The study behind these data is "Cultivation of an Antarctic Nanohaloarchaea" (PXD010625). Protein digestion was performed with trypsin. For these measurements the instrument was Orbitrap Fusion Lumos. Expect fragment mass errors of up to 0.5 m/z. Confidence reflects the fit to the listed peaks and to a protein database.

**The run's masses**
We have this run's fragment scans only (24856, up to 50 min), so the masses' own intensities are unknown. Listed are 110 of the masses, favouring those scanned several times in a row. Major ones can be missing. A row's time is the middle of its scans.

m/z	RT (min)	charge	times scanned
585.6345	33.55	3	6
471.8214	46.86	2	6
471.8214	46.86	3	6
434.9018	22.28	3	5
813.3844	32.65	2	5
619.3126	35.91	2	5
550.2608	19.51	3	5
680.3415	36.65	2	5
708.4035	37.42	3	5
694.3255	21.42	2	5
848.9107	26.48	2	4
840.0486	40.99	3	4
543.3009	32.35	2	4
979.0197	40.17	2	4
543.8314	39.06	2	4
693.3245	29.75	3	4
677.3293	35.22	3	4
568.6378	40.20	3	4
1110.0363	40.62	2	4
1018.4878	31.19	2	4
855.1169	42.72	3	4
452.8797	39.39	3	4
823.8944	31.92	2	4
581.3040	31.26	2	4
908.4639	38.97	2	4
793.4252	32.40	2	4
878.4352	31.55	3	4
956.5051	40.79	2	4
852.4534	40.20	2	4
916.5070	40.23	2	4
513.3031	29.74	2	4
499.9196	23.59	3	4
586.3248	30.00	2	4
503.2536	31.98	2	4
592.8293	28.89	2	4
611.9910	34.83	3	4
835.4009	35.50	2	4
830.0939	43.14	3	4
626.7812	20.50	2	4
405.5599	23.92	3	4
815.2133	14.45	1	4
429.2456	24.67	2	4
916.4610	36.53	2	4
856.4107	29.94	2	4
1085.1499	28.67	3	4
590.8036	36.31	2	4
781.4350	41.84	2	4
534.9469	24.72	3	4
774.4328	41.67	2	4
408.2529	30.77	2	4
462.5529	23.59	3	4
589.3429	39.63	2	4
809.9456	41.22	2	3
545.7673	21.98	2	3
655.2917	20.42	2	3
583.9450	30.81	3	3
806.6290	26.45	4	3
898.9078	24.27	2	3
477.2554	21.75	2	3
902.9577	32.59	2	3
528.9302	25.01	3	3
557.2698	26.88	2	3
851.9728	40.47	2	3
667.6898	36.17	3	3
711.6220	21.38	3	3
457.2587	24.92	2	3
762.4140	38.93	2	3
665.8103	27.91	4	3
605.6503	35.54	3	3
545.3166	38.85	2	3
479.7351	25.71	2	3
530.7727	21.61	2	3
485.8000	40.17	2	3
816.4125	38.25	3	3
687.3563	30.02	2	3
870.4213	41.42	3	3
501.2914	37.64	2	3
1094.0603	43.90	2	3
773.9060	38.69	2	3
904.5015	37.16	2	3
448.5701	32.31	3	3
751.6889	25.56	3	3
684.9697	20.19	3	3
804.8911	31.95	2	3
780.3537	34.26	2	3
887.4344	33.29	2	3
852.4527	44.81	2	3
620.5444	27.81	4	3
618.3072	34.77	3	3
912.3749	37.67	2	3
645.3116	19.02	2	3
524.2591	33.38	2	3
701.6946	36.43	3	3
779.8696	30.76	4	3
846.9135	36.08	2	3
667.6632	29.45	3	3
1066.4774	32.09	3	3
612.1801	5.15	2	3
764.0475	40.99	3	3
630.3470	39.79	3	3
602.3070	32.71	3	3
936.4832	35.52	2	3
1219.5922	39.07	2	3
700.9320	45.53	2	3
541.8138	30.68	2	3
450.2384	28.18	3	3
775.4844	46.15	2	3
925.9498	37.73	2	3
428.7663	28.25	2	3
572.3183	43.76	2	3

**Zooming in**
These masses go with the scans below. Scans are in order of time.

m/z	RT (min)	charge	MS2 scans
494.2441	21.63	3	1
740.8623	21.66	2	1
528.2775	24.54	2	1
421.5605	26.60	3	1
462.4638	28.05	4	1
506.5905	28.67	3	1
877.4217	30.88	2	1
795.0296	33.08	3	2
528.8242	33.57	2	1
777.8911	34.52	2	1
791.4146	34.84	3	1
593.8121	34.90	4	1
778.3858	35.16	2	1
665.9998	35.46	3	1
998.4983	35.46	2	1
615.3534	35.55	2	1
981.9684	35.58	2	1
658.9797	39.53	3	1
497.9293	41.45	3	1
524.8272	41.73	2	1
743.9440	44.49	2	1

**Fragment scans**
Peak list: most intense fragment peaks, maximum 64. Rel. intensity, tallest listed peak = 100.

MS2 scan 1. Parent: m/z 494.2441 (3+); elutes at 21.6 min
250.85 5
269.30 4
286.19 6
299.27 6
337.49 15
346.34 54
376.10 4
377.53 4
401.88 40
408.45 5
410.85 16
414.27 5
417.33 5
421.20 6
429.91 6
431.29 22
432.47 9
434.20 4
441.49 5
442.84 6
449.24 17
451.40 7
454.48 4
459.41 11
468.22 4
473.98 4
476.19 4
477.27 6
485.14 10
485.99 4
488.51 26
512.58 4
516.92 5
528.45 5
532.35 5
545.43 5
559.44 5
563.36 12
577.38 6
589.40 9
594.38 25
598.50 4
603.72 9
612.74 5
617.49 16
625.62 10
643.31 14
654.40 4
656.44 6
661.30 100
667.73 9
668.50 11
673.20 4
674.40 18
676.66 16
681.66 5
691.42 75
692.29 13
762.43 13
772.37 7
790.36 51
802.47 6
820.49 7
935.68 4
Sequence: ERYPDEPYRQK
Probability: 99%
Other possibilities: none close
Fragment assignments: b5 661.30 | y5 691.42 | y5(2+) 346.34 | b6 790.36 | y6-18(2+) 401.88 | precursor-18(3+) 488.51 | y4 594.38 | y3 431.29 | y5-17 674.40 | b3 449.24 | y6(2+) 410.85 | y10(2+) 676.66 | b5-18 643.31 | y5 M+1 692.29 | y7-18(2+) 459.41 | y9-18(2+) 589.40 | b9(2+) 603.72 | y3 M+1 432.47 | b6-18 772.37 | y6 820.49 | b2 286.19 | a3 421.20 | y6-18 802.47 | y3-17 414.27 | y9(2+) 598.50 | y7(2+) 468.22

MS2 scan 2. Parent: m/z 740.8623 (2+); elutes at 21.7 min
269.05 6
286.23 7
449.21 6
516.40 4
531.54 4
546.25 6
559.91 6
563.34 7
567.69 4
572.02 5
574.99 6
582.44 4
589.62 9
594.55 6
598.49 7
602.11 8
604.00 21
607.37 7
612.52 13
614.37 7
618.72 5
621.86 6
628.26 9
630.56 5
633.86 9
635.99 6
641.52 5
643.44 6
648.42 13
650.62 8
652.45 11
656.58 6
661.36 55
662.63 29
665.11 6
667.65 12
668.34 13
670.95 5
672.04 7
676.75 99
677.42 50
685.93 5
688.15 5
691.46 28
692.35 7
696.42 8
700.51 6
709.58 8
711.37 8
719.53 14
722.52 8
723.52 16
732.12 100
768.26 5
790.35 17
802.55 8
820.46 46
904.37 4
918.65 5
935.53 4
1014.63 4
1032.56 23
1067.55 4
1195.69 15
Same neutral mass as scan 1, at another charge and at about the same time. The peaks in common include scan 1's b3, b5, b6, b9(2+), y5, y6, y9(2+) and y10(2+).
Sequence: ERYPDEPYRQK
Probability: 99%
Other possibilities: none close
Fragment assignments: precursor-18(2+) 732.12 | y10(2+) 676.75 | b5 661.36 | y6 820.46 | y5 691.46 | y8 1032.56 | b9(2+) 604.00 | b6 790.35 | y9 1195.69 | y6-18 802.55 | y9(2+) 598.49 | b2 286.23 | y5 M+1 692.35 | b5-18 643.44 | b3 449.21 | b4 546.25 | y7 935.53 | y8-18 1014.63

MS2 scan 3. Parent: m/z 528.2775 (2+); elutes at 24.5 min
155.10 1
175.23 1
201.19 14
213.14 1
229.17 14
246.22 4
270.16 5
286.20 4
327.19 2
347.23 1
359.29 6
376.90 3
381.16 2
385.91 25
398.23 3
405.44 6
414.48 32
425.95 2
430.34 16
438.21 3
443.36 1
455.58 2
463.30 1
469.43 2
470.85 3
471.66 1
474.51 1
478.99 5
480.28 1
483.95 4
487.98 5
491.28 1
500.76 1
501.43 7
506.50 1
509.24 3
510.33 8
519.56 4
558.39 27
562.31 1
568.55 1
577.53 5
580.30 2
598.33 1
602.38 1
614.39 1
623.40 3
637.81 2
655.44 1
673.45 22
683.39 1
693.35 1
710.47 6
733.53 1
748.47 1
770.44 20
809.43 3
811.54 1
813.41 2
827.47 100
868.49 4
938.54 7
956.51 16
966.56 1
Sequence: VEGPDGAAIAR
Probability: 99%
Other possibilities: none close
Fragment assignments: y9 827.47 | y9(2+) 414.48 | y6 558.39 | y8(2+) 385.91 | y7 673.45 | y8 770.44 | y4 430.34 | y10 956.51 | b2 229.17 | a2 201.19 | y5 501.43 | y10-18 938.54 | y3 359.29 | y10(2+) 478.99 | y2 246.22 | b3 286.20 | y9-18 809.43

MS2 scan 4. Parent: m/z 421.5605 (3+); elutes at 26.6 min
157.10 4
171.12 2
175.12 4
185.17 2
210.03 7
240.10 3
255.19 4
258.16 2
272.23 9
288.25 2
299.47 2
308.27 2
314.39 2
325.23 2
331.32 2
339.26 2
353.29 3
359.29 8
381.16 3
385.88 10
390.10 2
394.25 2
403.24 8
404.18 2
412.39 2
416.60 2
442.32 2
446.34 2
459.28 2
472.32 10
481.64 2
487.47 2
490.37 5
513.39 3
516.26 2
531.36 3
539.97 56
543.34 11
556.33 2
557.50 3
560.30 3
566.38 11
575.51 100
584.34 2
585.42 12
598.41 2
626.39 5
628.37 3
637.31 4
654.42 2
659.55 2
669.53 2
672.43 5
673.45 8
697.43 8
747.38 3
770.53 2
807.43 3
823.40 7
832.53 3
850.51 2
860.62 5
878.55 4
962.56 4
Sequence: LAVRGEAYMPR
Probability: 99%
Other possibilities: none close
Fragment assignments: y10(2+) 575.51 | y9(2+) 539.97 | y4 566.38 | y2 272.23 | b7 697.43 | y3 403.24 | y7 823.40 | b6 626.39 | y8(2+) 490.37 | b8 860.62 | y2-17 255.19 | y1 175.12 | y5 637.31 | b2 185.17 | y3 M+1 404.18

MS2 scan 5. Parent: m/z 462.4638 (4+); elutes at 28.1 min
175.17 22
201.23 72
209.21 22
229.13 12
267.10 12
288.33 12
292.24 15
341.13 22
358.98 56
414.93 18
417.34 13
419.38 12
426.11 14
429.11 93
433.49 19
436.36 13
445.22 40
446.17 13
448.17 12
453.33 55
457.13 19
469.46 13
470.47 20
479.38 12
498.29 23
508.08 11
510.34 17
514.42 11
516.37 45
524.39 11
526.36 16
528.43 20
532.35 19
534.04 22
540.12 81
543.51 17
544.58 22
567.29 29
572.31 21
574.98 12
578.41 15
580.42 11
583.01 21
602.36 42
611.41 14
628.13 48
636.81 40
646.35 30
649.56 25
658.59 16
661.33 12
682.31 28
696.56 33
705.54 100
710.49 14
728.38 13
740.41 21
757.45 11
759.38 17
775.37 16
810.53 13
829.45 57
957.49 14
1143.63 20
Sequence: DLAHHEWKFDNYDR at M+1
Probability: 99%
Other possibilities: none close
Fragment assignments: y10(2+) 705.54 | y12(3+) 540.12 | a2 201.23 | y6 829.45 | y3 453.33 | y11(3+) 516.37 | y9(2+) 636.81 | b7(2+) 445.22 | y4 567.29 | y5 682.31 | y1 175.17 | b9(2+) 583.01 | y8(2+) 572.31 | y8 1143.63 | y7 957.49 | b2 229.13 | y7(2+) 479.38

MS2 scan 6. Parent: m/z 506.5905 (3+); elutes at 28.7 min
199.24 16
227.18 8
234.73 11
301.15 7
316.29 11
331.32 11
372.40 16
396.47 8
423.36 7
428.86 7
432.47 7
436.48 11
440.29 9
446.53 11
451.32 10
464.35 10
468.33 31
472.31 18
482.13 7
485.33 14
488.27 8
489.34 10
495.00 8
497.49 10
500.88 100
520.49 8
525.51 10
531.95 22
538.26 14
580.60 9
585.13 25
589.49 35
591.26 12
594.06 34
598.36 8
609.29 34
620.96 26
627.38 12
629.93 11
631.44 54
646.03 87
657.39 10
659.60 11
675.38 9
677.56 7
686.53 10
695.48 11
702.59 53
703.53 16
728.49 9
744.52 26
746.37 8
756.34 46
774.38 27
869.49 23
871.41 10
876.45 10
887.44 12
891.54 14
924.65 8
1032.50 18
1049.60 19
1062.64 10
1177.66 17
Sequence: EAMHSAFLYHAIK
Probability: 99%
Other possibilities: none close
Fragment assignments: precursor-18(3+) 500.88 | y5 631.44 | b7-18 756.34 | y10(2+) 594.06 | b6-18 609.29 | y4 468.33 | b7 774.38 | y6 744.52 | b11-18(2+) 620.96 | b8-18 869.49 | y9 1049.60 | b5-18 538.26 | y7 891.54 | b8 887.44 | b6 627.38 | b11(2+) 629.93 | y5(2+) 316.29 | y3 331.32 | y4(2+) 234.73 | y11(2+) 659.60 | y7(2+) 446.53 | y4-17 451.32 | y9(2+) 525.51 | b12(2+) 686.53 | y8(2+) 482.13 | b12-18(2+) 677.56

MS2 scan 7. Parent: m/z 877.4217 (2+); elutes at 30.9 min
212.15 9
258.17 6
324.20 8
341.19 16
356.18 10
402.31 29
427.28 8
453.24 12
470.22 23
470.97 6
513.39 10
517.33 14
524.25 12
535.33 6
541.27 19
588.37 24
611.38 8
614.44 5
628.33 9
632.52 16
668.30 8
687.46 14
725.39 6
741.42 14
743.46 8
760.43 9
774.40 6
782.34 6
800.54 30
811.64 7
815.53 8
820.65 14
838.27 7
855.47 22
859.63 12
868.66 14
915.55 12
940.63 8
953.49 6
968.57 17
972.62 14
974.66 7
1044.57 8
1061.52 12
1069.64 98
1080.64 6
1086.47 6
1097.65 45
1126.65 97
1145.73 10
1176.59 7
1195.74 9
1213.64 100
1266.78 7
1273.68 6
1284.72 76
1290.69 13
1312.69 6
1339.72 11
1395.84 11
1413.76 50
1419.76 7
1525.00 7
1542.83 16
Sequence: NPEEASGPGDLVADGGLR
Probability: 99%
Other possibilities: none close
Fragment assignments: y13 1213.64 | y11 1069.64 | y12 1126.65 | y14 1284.72 | y15 1413.76 | y8 800.54 | y4 402.31 | y6 588.37 | b4 470.22 | b5 541.27 | y16 1542.83 | b3 341.19 | precursor-18(2+) 868.66 | y17(2+) 820.65 | y7 687.46 | y10 972.62 | y5 517.33 | b4-17 453.24 | y9 915.55 | b5-17 524.25 | y15-18 1395.84 | b2 212.15 | b6 628.33 | y13-18 1195.74 | b6-17 611.38 | b3-17 324.20 | b7-17 668.30 | y17-18(2+) 811.64 | y14-18 1266.78 | y11(2+) 535.33 | b8 782.34

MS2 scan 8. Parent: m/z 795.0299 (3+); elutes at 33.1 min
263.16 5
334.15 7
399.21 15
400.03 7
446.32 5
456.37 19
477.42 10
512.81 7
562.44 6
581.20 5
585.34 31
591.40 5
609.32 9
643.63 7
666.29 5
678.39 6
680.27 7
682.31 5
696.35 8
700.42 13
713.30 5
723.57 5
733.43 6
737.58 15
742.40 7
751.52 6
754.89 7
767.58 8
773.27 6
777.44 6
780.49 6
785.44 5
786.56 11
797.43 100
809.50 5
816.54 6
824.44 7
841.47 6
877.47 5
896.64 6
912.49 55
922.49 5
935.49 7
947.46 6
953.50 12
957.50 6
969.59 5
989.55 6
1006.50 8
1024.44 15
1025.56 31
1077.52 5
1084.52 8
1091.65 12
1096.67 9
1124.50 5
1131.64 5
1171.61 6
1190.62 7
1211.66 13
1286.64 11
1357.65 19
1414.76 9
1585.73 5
Sequence: SDDKYSQEAFDAIDPDEPLAR at M+1
Probability: 99%
Other possibilities: none close
Fragment assignments: y7 797.43 | y8 912.49 | y9 1025.56 | y5 585.34 | y4 456.37 | b12 1357.65 | b9 1024.44 | y7(2+) 399.21 | y11 1211.66 | y6 700.42 | b8 953.50 | b11 1286.64 | b8(2+) 477.42 | b5 609.32 | y10 1096.67 | b6 696.35 | b9-18 1006.50 | b7 824.44 | b9(2+) 512.81 | b8-18 935.49 | b10 1171.61 | b6-18 678.39 | b5-18 591.40 | b14 1585.73 | b4 446.32

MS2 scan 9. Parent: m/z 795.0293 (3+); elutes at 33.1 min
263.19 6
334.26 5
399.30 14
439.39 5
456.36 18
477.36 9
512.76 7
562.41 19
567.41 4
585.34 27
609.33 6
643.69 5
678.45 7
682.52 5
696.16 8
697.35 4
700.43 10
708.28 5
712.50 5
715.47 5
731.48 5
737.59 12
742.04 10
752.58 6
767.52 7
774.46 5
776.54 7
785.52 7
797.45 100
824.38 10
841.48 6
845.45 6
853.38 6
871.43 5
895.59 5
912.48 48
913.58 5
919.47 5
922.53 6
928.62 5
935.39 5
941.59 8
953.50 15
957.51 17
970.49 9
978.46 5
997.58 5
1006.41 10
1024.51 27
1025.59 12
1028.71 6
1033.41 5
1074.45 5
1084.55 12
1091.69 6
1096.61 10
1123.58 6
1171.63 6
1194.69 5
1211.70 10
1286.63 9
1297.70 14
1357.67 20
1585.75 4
Sequence: SDDKYSQEAFDAIDPDEPLAR at M+1
Probability: 99%
Other possibilities: none close
Fragment assignments: y7 797.45 | y8 912.48 | b9 1024.51 | y5 585.34 | b12 1357.67 | y4 456.36 | b8 953.50 | y7(2+) 399.30 | y9 1025.59 | y10 1096.61 | y11 1211.70 | b9-18 1006.41 | y6 700.43 | b7 824.38 | b11 1286.63 | b8(2+) 477.36 | b9(2+) 512.76 | b5 609.33 | b10 1171.63 | b8-18 935.39 | y8 M+1 913.58 | y4-17 439.39 | y13(2+) 715.47 | b14 1585.75 | y5-18 567.41

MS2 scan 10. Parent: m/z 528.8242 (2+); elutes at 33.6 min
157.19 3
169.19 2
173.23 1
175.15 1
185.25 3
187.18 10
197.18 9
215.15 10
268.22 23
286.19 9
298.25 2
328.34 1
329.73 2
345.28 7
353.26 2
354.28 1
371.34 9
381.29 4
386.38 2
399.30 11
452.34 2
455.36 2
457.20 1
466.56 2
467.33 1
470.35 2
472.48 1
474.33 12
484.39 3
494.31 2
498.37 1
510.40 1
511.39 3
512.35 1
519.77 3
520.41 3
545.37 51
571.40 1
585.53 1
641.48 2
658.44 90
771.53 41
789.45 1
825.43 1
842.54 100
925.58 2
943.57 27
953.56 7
Sequence: LTAILAEGLR
Probability: 99%
Other possibilities: none close
Fragment assignments: y8 842.54 | y6 658.44 | y5 545.37 | y7 771.53 | y9 943.57 | b3-18 268.22 | y4 474.33 | b4 399.30 | a2 187.18 | b2 215.15 | a4 371.34 | b3 286.19 | b2-18 197.18 | y3 345.28 | b4-18 381.29 | a5 484.39 | y1-18 157.19 | precursor-18(2+) 519.77 | y9-18 925.58 | y6-17 641.48 | y6(2+) 329.73 | y1 175.15

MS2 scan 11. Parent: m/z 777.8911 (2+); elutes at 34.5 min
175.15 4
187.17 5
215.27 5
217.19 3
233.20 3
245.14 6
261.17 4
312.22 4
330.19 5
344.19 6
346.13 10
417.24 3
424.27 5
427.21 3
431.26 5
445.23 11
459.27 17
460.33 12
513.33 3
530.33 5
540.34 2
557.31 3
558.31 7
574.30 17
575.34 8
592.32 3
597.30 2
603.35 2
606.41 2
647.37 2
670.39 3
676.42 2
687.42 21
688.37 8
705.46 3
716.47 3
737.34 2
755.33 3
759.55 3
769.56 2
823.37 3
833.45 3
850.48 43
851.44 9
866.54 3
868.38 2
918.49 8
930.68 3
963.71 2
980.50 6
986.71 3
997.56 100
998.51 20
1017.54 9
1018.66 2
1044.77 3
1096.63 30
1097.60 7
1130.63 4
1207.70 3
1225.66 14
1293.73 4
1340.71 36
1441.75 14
Sequence: ITDEVFYLNGVER
Probability: 99%
Other possibilities: none close
Fragment assignments: y8 997.56 | y7 850.48 | y11 1340.71 | y9 1096.63 | y6 687.42 | y8 M+1 998.51 | b4 459.27 | y5 574.30 | y10 1225.66 | y12 1441.75 | y4 460.33 | y7 M+1 851.44 | y5 M+1 575.34 | y6 M+1 688.37 | b5 558.31 | y9 M+1 1097.60 | y6(2+) 344.19 | y8-17 980.50 | a2 187.17 | a5 530.33 | b3 330.19 | a4 431.26 | b2 215.27 | b3-18 312.22 | y1 175.15 | y10-18 1207.70 | y6-17 670.39 | y7-17 833.45 | b6 705.46 | y5-17 557.31 | b7 868.38 | b5-18 540.34

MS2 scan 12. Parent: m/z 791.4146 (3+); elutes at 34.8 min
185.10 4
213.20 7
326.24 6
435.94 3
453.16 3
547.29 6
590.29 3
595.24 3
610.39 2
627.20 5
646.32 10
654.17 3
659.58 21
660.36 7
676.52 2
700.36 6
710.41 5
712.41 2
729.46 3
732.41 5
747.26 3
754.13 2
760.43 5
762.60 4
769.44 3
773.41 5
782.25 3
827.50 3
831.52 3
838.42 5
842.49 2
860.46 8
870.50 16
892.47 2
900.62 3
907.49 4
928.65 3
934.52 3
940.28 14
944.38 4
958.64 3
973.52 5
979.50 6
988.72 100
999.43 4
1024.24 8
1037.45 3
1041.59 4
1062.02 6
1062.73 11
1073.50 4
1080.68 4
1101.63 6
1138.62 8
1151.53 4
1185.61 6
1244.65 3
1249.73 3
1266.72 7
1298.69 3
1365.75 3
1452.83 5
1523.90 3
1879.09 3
Sequence: LVLAPPEEASVQFGSDAAGMVKR
Probability: 99%
Other possibilities: none close
Fragment assignments: y19(2+) 988.72 | y19(3+) 659.58 | y18(2+) 940.28 | y20(2+) 1024.24 | y11 1138.62 | y12 1266.72 | b2 213.20 | b3 326.24 | y7 732.41 | y10-18 973.52 | y14 1452.83 | y21(2+) 1080.68 | y15(2+) 762.60 | y5 590.29 | y9 934.52 | y18 1879.09 | y15 1523.90 | y13 1365.75 | b8-18 831.52

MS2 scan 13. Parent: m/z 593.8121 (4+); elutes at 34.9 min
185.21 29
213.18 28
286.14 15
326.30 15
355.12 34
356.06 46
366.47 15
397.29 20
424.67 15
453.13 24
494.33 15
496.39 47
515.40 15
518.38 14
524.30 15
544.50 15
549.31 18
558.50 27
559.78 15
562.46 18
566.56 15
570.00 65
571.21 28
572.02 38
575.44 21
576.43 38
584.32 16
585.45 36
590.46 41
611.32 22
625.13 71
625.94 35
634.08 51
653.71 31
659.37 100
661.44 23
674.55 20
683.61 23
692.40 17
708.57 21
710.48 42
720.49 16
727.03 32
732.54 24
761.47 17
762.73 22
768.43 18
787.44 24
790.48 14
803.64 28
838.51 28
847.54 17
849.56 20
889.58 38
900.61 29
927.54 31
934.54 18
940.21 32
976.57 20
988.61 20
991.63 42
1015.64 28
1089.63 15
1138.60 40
The same neutral mass as scan 12, at another charge and at about the same time. The peaks in common include that scan's y5, y7, y9, y11, y15(2+), y18(2+), y19(2+) and y19(3+).
Sequence: LVLAPPEEASVQFGSDAAGMVKR
Probability: 99%
Other possibilities: none close
Fragment assignments: y19(3+) 659.37 | y11(2+) 570.00 | y12(2+) 634.08 | y10(2+) 496.39 | y10 991.63 | y5 590.46 | y11 1138.60 | y14(2+) 727.03 | y18(2+) 940.21 | a2 185.21 | b2 213.18 | y7 732.54 | y6 661.44 | y13(2+) 683.61 | y15(2+) 762.73 | b4 397.29 | y19(2+) 988.61 | b8 849.56 | y9 934.54 | y8 847.54 | b7 720.49 | y4-18 515.40 | b3 326.30 | b5 494.33

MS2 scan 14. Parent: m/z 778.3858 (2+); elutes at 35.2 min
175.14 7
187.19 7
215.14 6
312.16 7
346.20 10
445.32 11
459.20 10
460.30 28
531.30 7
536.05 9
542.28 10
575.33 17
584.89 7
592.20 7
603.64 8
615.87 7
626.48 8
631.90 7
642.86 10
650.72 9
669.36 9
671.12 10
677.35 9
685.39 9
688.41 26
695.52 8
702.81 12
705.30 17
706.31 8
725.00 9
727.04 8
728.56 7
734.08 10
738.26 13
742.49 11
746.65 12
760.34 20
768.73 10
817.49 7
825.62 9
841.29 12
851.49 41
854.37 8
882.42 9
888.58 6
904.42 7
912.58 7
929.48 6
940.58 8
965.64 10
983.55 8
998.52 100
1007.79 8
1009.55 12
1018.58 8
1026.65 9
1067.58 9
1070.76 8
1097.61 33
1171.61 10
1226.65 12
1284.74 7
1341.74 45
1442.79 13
Against scan 11, this peptide measures about 0.99 Da heavier. The peaks in common include that scan's b2, b4, b6, y1 and y4.
Sequence: ITDEVFYLN(deam)GVER
Probability: 99%
Other possibilities: none close
Fragment assignments: y8 998.52 | y11 1341.74 | y7 851.49 | y9 1097.61 | y4 460.30 | y6 688.41 | b6 705.30 | y5 575.33 | y12 1442.79 | y10 1226.65 | b4 459.20 | a6 677.35 | b6 M+1 706.31 | a2 187.19 | y1 175.14 | b3-18 312.16 | b2 215.14

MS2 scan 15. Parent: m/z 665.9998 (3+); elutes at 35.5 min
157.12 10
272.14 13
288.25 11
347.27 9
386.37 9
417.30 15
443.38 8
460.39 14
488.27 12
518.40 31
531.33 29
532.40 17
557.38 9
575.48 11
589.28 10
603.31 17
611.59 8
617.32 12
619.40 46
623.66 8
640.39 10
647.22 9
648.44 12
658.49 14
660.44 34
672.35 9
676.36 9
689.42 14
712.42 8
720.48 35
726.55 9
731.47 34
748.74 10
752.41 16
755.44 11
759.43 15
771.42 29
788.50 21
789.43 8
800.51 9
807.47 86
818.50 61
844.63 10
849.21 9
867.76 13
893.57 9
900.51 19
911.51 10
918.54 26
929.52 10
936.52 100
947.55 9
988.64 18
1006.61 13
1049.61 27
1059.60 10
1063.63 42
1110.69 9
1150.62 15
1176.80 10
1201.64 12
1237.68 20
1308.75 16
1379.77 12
Sequence: GVDPTFAASTLESTTTEIR
Probability: 99%
Other possibilities: none close
Fragment assignments: y8 936.52 | y7 807.47 | y5 619.40 | y6 720.48 | precursor-18(3+) 660.44 | y4 518.40 | y9 1049.61 | y8-18 918.54 | y11 1237.68 | y12 1308.75 | b8 759.43 | y3 417.30 | y10 1150.62 | b14(2+) 689.42 | b3 272.14 | y13 1379.77 | b6 617.32 | y2 288.25 | b18(2+) or y17-18(2+) 911.51 | b10-18 929.52 | b2 157.12 | b10 947.55

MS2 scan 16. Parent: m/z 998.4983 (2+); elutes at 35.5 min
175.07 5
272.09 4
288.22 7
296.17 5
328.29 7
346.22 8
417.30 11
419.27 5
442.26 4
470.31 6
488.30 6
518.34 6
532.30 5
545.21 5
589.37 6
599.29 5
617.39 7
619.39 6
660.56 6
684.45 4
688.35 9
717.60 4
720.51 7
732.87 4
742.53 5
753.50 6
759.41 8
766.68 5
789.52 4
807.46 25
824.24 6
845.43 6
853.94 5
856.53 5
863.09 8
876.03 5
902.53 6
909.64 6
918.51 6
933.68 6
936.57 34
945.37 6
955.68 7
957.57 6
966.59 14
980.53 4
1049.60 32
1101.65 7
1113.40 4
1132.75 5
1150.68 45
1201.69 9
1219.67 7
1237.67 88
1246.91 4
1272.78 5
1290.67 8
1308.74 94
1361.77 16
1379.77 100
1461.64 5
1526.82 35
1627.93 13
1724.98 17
The same neutral mass as scan 15, in a different charge state and at about the same time. Recurring here: that scan's y6, y7, y8, y9, y10, y11, y12 and y13.
Sequence: GVDPTFAASTLESTTTEIR
Probability: 99%
Other possibilities: none close
Fragment assignments: y13 1379.77 | y12 1308.74 | y11 1237.67 | y10 1150.68 | y14 1526.82 | y8 936.57 | y9 1049.60 | y7 807.46 | y16 1724.98 | y13-18 1361.77 | y15 1627.93 | y3 417.30 | b7 688.35 | y12-18 1290.67 | y16(2+) 863.09 | b8 759.41 | b6 617.39 | y11-18 1219.67 | y2 288.22 | y6 720.51 | b5 470.31 | a6 589.37 | y5 619.39 | y4 518.34 | y8-18 918.51 | y16-18(2+) 853.94 | y10-18 1132.75 | b6-18 599.29 | y1 175.07 | a5 442.26 | y7-18 789.52 | b3 272.09

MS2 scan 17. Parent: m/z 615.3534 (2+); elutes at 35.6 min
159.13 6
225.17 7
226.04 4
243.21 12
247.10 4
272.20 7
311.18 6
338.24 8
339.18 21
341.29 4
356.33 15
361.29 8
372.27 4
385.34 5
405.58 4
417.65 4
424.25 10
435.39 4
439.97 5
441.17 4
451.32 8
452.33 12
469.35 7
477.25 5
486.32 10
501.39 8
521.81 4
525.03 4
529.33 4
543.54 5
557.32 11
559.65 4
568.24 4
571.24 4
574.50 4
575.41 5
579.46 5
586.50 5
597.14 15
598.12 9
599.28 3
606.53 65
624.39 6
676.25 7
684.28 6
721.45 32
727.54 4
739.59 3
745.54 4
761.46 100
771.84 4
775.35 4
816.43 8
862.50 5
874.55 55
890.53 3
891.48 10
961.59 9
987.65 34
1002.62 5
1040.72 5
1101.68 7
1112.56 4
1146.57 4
Sequence: QNLLFGATIPR
Probability: 99%
Other possibilities: none close
Fragment assignments: y7 761.46 | precursor-18(2+) 606.53 | y8 874.55 | y9 987.65 | b3-17 339.18 | b3 356.33 | b2 243.21 | b4-17 452.33 | y5 557.32 | y4 486.32 | b4-18 451.32 | b3-18 338.24 | y2 272.20 | b2-18 225.17 | y10 1101.68 | y3 385.34

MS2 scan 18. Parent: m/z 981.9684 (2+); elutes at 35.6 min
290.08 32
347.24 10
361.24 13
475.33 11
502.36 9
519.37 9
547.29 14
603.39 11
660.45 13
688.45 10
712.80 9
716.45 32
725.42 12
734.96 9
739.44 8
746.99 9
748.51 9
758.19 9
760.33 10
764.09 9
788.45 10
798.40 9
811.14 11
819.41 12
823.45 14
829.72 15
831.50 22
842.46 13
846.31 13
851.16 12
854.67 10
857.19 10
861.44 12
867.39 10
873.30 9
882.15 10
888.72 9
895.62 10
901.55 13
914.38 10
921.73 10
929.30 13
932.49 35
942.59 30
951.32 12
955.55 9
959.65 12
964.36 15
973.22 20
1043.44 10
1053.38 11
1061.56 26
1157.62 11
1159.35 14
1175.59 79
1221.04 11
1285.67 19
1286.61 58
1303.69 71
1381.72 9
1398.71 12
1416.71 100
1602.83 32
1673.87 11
Sequence: AFAAWLQNETDLQQGDR
Probability: 99%
Other possibilities: none close
Fragment assignments: y12 1416.71 | y10 1175.59 | y11 1303.69 | y11-17 1286.61 | y8 932.49 | y2 or b3 290.08 | y6 716.45 | y13 1602.83 | y9 1061.56 | y7 831.50 | precursor-18(2+) 973.22 | y11-18 1285.67 | b5 547.29 | b6 660.45 | b4 361.24 | y12-18 1398.71 | y14 or b15 1673.87 | y4 475.33 | y10-18 1157.62 | y5 603.39 | b7 788.45 | y3 347.24 | a5 519.37

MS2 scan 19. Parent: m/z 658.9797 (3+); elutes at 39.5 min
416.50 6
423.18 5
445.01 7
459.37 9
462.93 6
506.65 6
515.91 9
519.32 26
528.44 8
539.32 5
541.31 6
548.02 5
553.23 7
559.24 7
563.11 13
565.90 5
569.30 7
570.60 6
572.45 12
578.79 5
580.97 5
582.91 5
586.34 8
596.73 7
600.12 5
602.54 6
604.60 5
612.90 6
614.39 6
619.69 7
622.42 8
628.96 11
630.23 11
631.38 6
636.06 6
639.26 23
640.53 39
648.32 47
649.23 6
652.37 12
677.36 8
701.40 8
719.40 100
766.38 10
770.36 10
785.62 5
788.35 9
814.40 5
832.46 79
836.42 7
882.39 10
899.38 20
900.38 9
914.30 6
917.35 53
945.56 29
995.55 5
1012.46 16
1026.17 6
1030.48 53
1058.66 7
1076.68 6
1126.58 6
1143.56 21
Sequence: EPNMNAMEILLAESQER
Probability: 99%
Other possibilities: none close
Fragment assignments: y6 719.40 | y7 832.46 | b8 917.35 | b9 1030.48 | y5 648.32 | y8 945.56 | y4 519.32 | b6-18 639.26 | b10 1143.56 | b8-18 899.38 | b9-18 1012.46 | b10(2+) 572.45 | y5-18 630.23 | b11(2+) 628.96 | b7-18 770.36 | b8-18 M+1 900.38 | b8(2+) 459.37 | b9(2+) 515.91 | b7 788.35 | y6-18 701.40 | b5 586.34 | y9 1058.66 | b15(2+) 836.42 | b10-17 1126.58 | y5 M+1 649.23

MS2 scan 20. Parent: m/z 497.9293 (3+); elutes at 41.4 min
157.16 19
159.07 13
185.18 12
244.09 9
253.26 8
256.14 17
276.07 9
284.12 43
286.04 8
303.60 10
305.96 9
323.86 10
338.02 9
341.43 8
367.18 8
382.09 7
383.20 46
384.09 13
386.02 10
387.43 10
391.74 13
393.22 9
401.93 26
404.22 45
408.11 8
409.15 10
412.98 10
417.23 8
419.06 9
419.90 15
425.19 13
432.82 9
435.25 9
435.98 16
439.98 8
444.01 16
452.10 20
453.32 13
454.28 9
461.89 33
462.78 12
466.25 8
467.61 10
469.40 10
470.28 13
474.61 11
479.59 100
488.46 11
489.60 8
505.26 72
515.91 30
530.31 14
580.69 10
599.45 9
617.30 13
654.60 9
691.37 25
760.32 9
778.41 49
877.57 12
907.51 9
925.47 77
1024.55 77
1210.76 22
Sequence: AIPWVFSWTQTR
Probability: 99%
Other possibilities: none close
Fragment assignments: y7 925.47 | y8 1024.55 | y4 505.26 | y6 778.41 | y3 404.22 | b5(2+) 284.12 | y5 691.37 | y9 1210.76 | a2 or y1-18 157.16 | imm W 159.07 | b2 185.18 | y2 276.07 | y10(2+) 654.60 | y4(2+) 253.26

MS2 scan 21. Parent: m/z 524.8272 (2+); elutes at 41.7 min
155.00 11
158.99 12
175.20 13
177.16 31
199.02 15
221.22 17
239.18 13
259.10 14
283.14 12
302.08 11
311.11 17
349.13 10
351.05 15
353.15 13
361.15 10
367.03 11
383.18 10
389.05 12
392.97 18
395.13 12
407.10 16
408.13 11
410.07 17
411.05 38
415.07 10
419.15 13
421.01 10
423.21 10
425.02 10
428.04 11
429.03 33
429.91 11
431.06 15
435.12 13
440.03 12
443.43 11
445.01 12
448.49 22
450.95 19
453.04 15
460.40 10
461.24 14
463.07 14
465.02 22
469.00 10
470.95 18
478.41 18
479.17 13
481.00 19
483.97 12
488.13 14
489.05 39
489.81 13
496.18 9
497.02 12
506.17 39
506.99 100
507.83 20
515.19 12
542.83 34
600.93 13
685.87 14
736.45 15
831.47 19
Sequence: no reliable match

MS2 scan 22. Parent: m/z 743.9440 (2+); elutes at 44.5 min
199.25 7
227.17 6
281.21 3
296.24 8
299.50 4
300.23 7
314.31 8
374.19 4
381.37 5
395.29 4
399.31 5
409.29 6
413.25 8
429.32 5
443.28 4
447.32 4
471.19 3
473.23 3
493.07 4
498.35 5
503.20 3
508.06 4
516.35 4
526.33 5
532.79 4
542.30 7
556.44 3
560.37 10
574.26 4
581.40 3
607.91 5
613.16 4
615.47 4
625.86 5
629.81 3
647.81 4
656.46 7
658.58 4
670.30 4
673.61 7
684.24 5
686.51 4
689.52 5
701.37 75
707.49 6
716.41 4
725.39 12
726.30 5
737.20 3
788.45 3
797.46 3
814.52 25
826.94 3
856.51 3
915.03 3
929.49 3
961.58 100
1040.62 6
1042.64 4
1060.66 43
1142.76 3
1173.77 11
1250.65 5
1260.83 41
Sequence: LISLVFLPAMGLGR
Probability: 99%
Other possibilities: none close
Fragment assignments: y9 961.58 | y7 701.37 | y10 1060.66 | y12 1260.83 | y8 814.52 | y11 1173.77 | b3-18 296.24 | b3 314.31 | a2 199.25 | b6 673.61 | b2 227.17 | b4-18 409.29 | b5 526.33 | a5 498.35 | a4 399.31 | y5-17 516.35 | y8-17 797.46 | b11 1142.76

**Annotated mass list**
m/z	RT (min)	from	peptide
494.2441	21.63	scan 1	ERYPDEPYRQK
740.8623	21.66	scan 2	ERYPDEPYRQK
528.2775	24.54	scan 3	VEGPDGAAIAR
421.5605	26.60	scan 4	LAVRGEAYMPR
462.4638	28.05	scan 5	DLAHHEWKFDNYDR at M+1
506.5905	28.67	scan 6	EAMHSAFLYHAIK
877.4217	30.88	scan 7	NPEEASGPGDLVADGGLR
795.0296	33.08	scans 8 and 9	SDDKYSQEAFDAIDPDEPLAR at M+1
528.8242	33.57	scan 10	LTAILAEGLR
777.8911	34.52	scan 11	ITDEVFYLNGVER
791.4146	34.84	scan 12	LVLAPPEEASVQFGSDAAGMVKR
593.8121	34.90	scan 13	LVLAPPEEASVQFGSDAAGMVKR
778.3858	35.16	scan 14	ITDEVFYLN(deam)GVER
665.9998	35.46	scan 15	GVDPTFAASTLESTTTEIR
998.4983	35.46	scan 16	GVDPTFAASTLESTTTEIR
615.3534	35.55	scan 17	QNLLFGATIPR
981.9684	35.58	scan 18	AFAAWLQNETDLQQGDR
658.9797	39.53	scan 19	EPNMNAMEILLAESQER
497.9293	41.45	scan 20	AIPWVFSWTQTR
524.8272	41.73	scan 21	unknown
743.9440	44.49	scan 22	LISLVFLPAMGLGR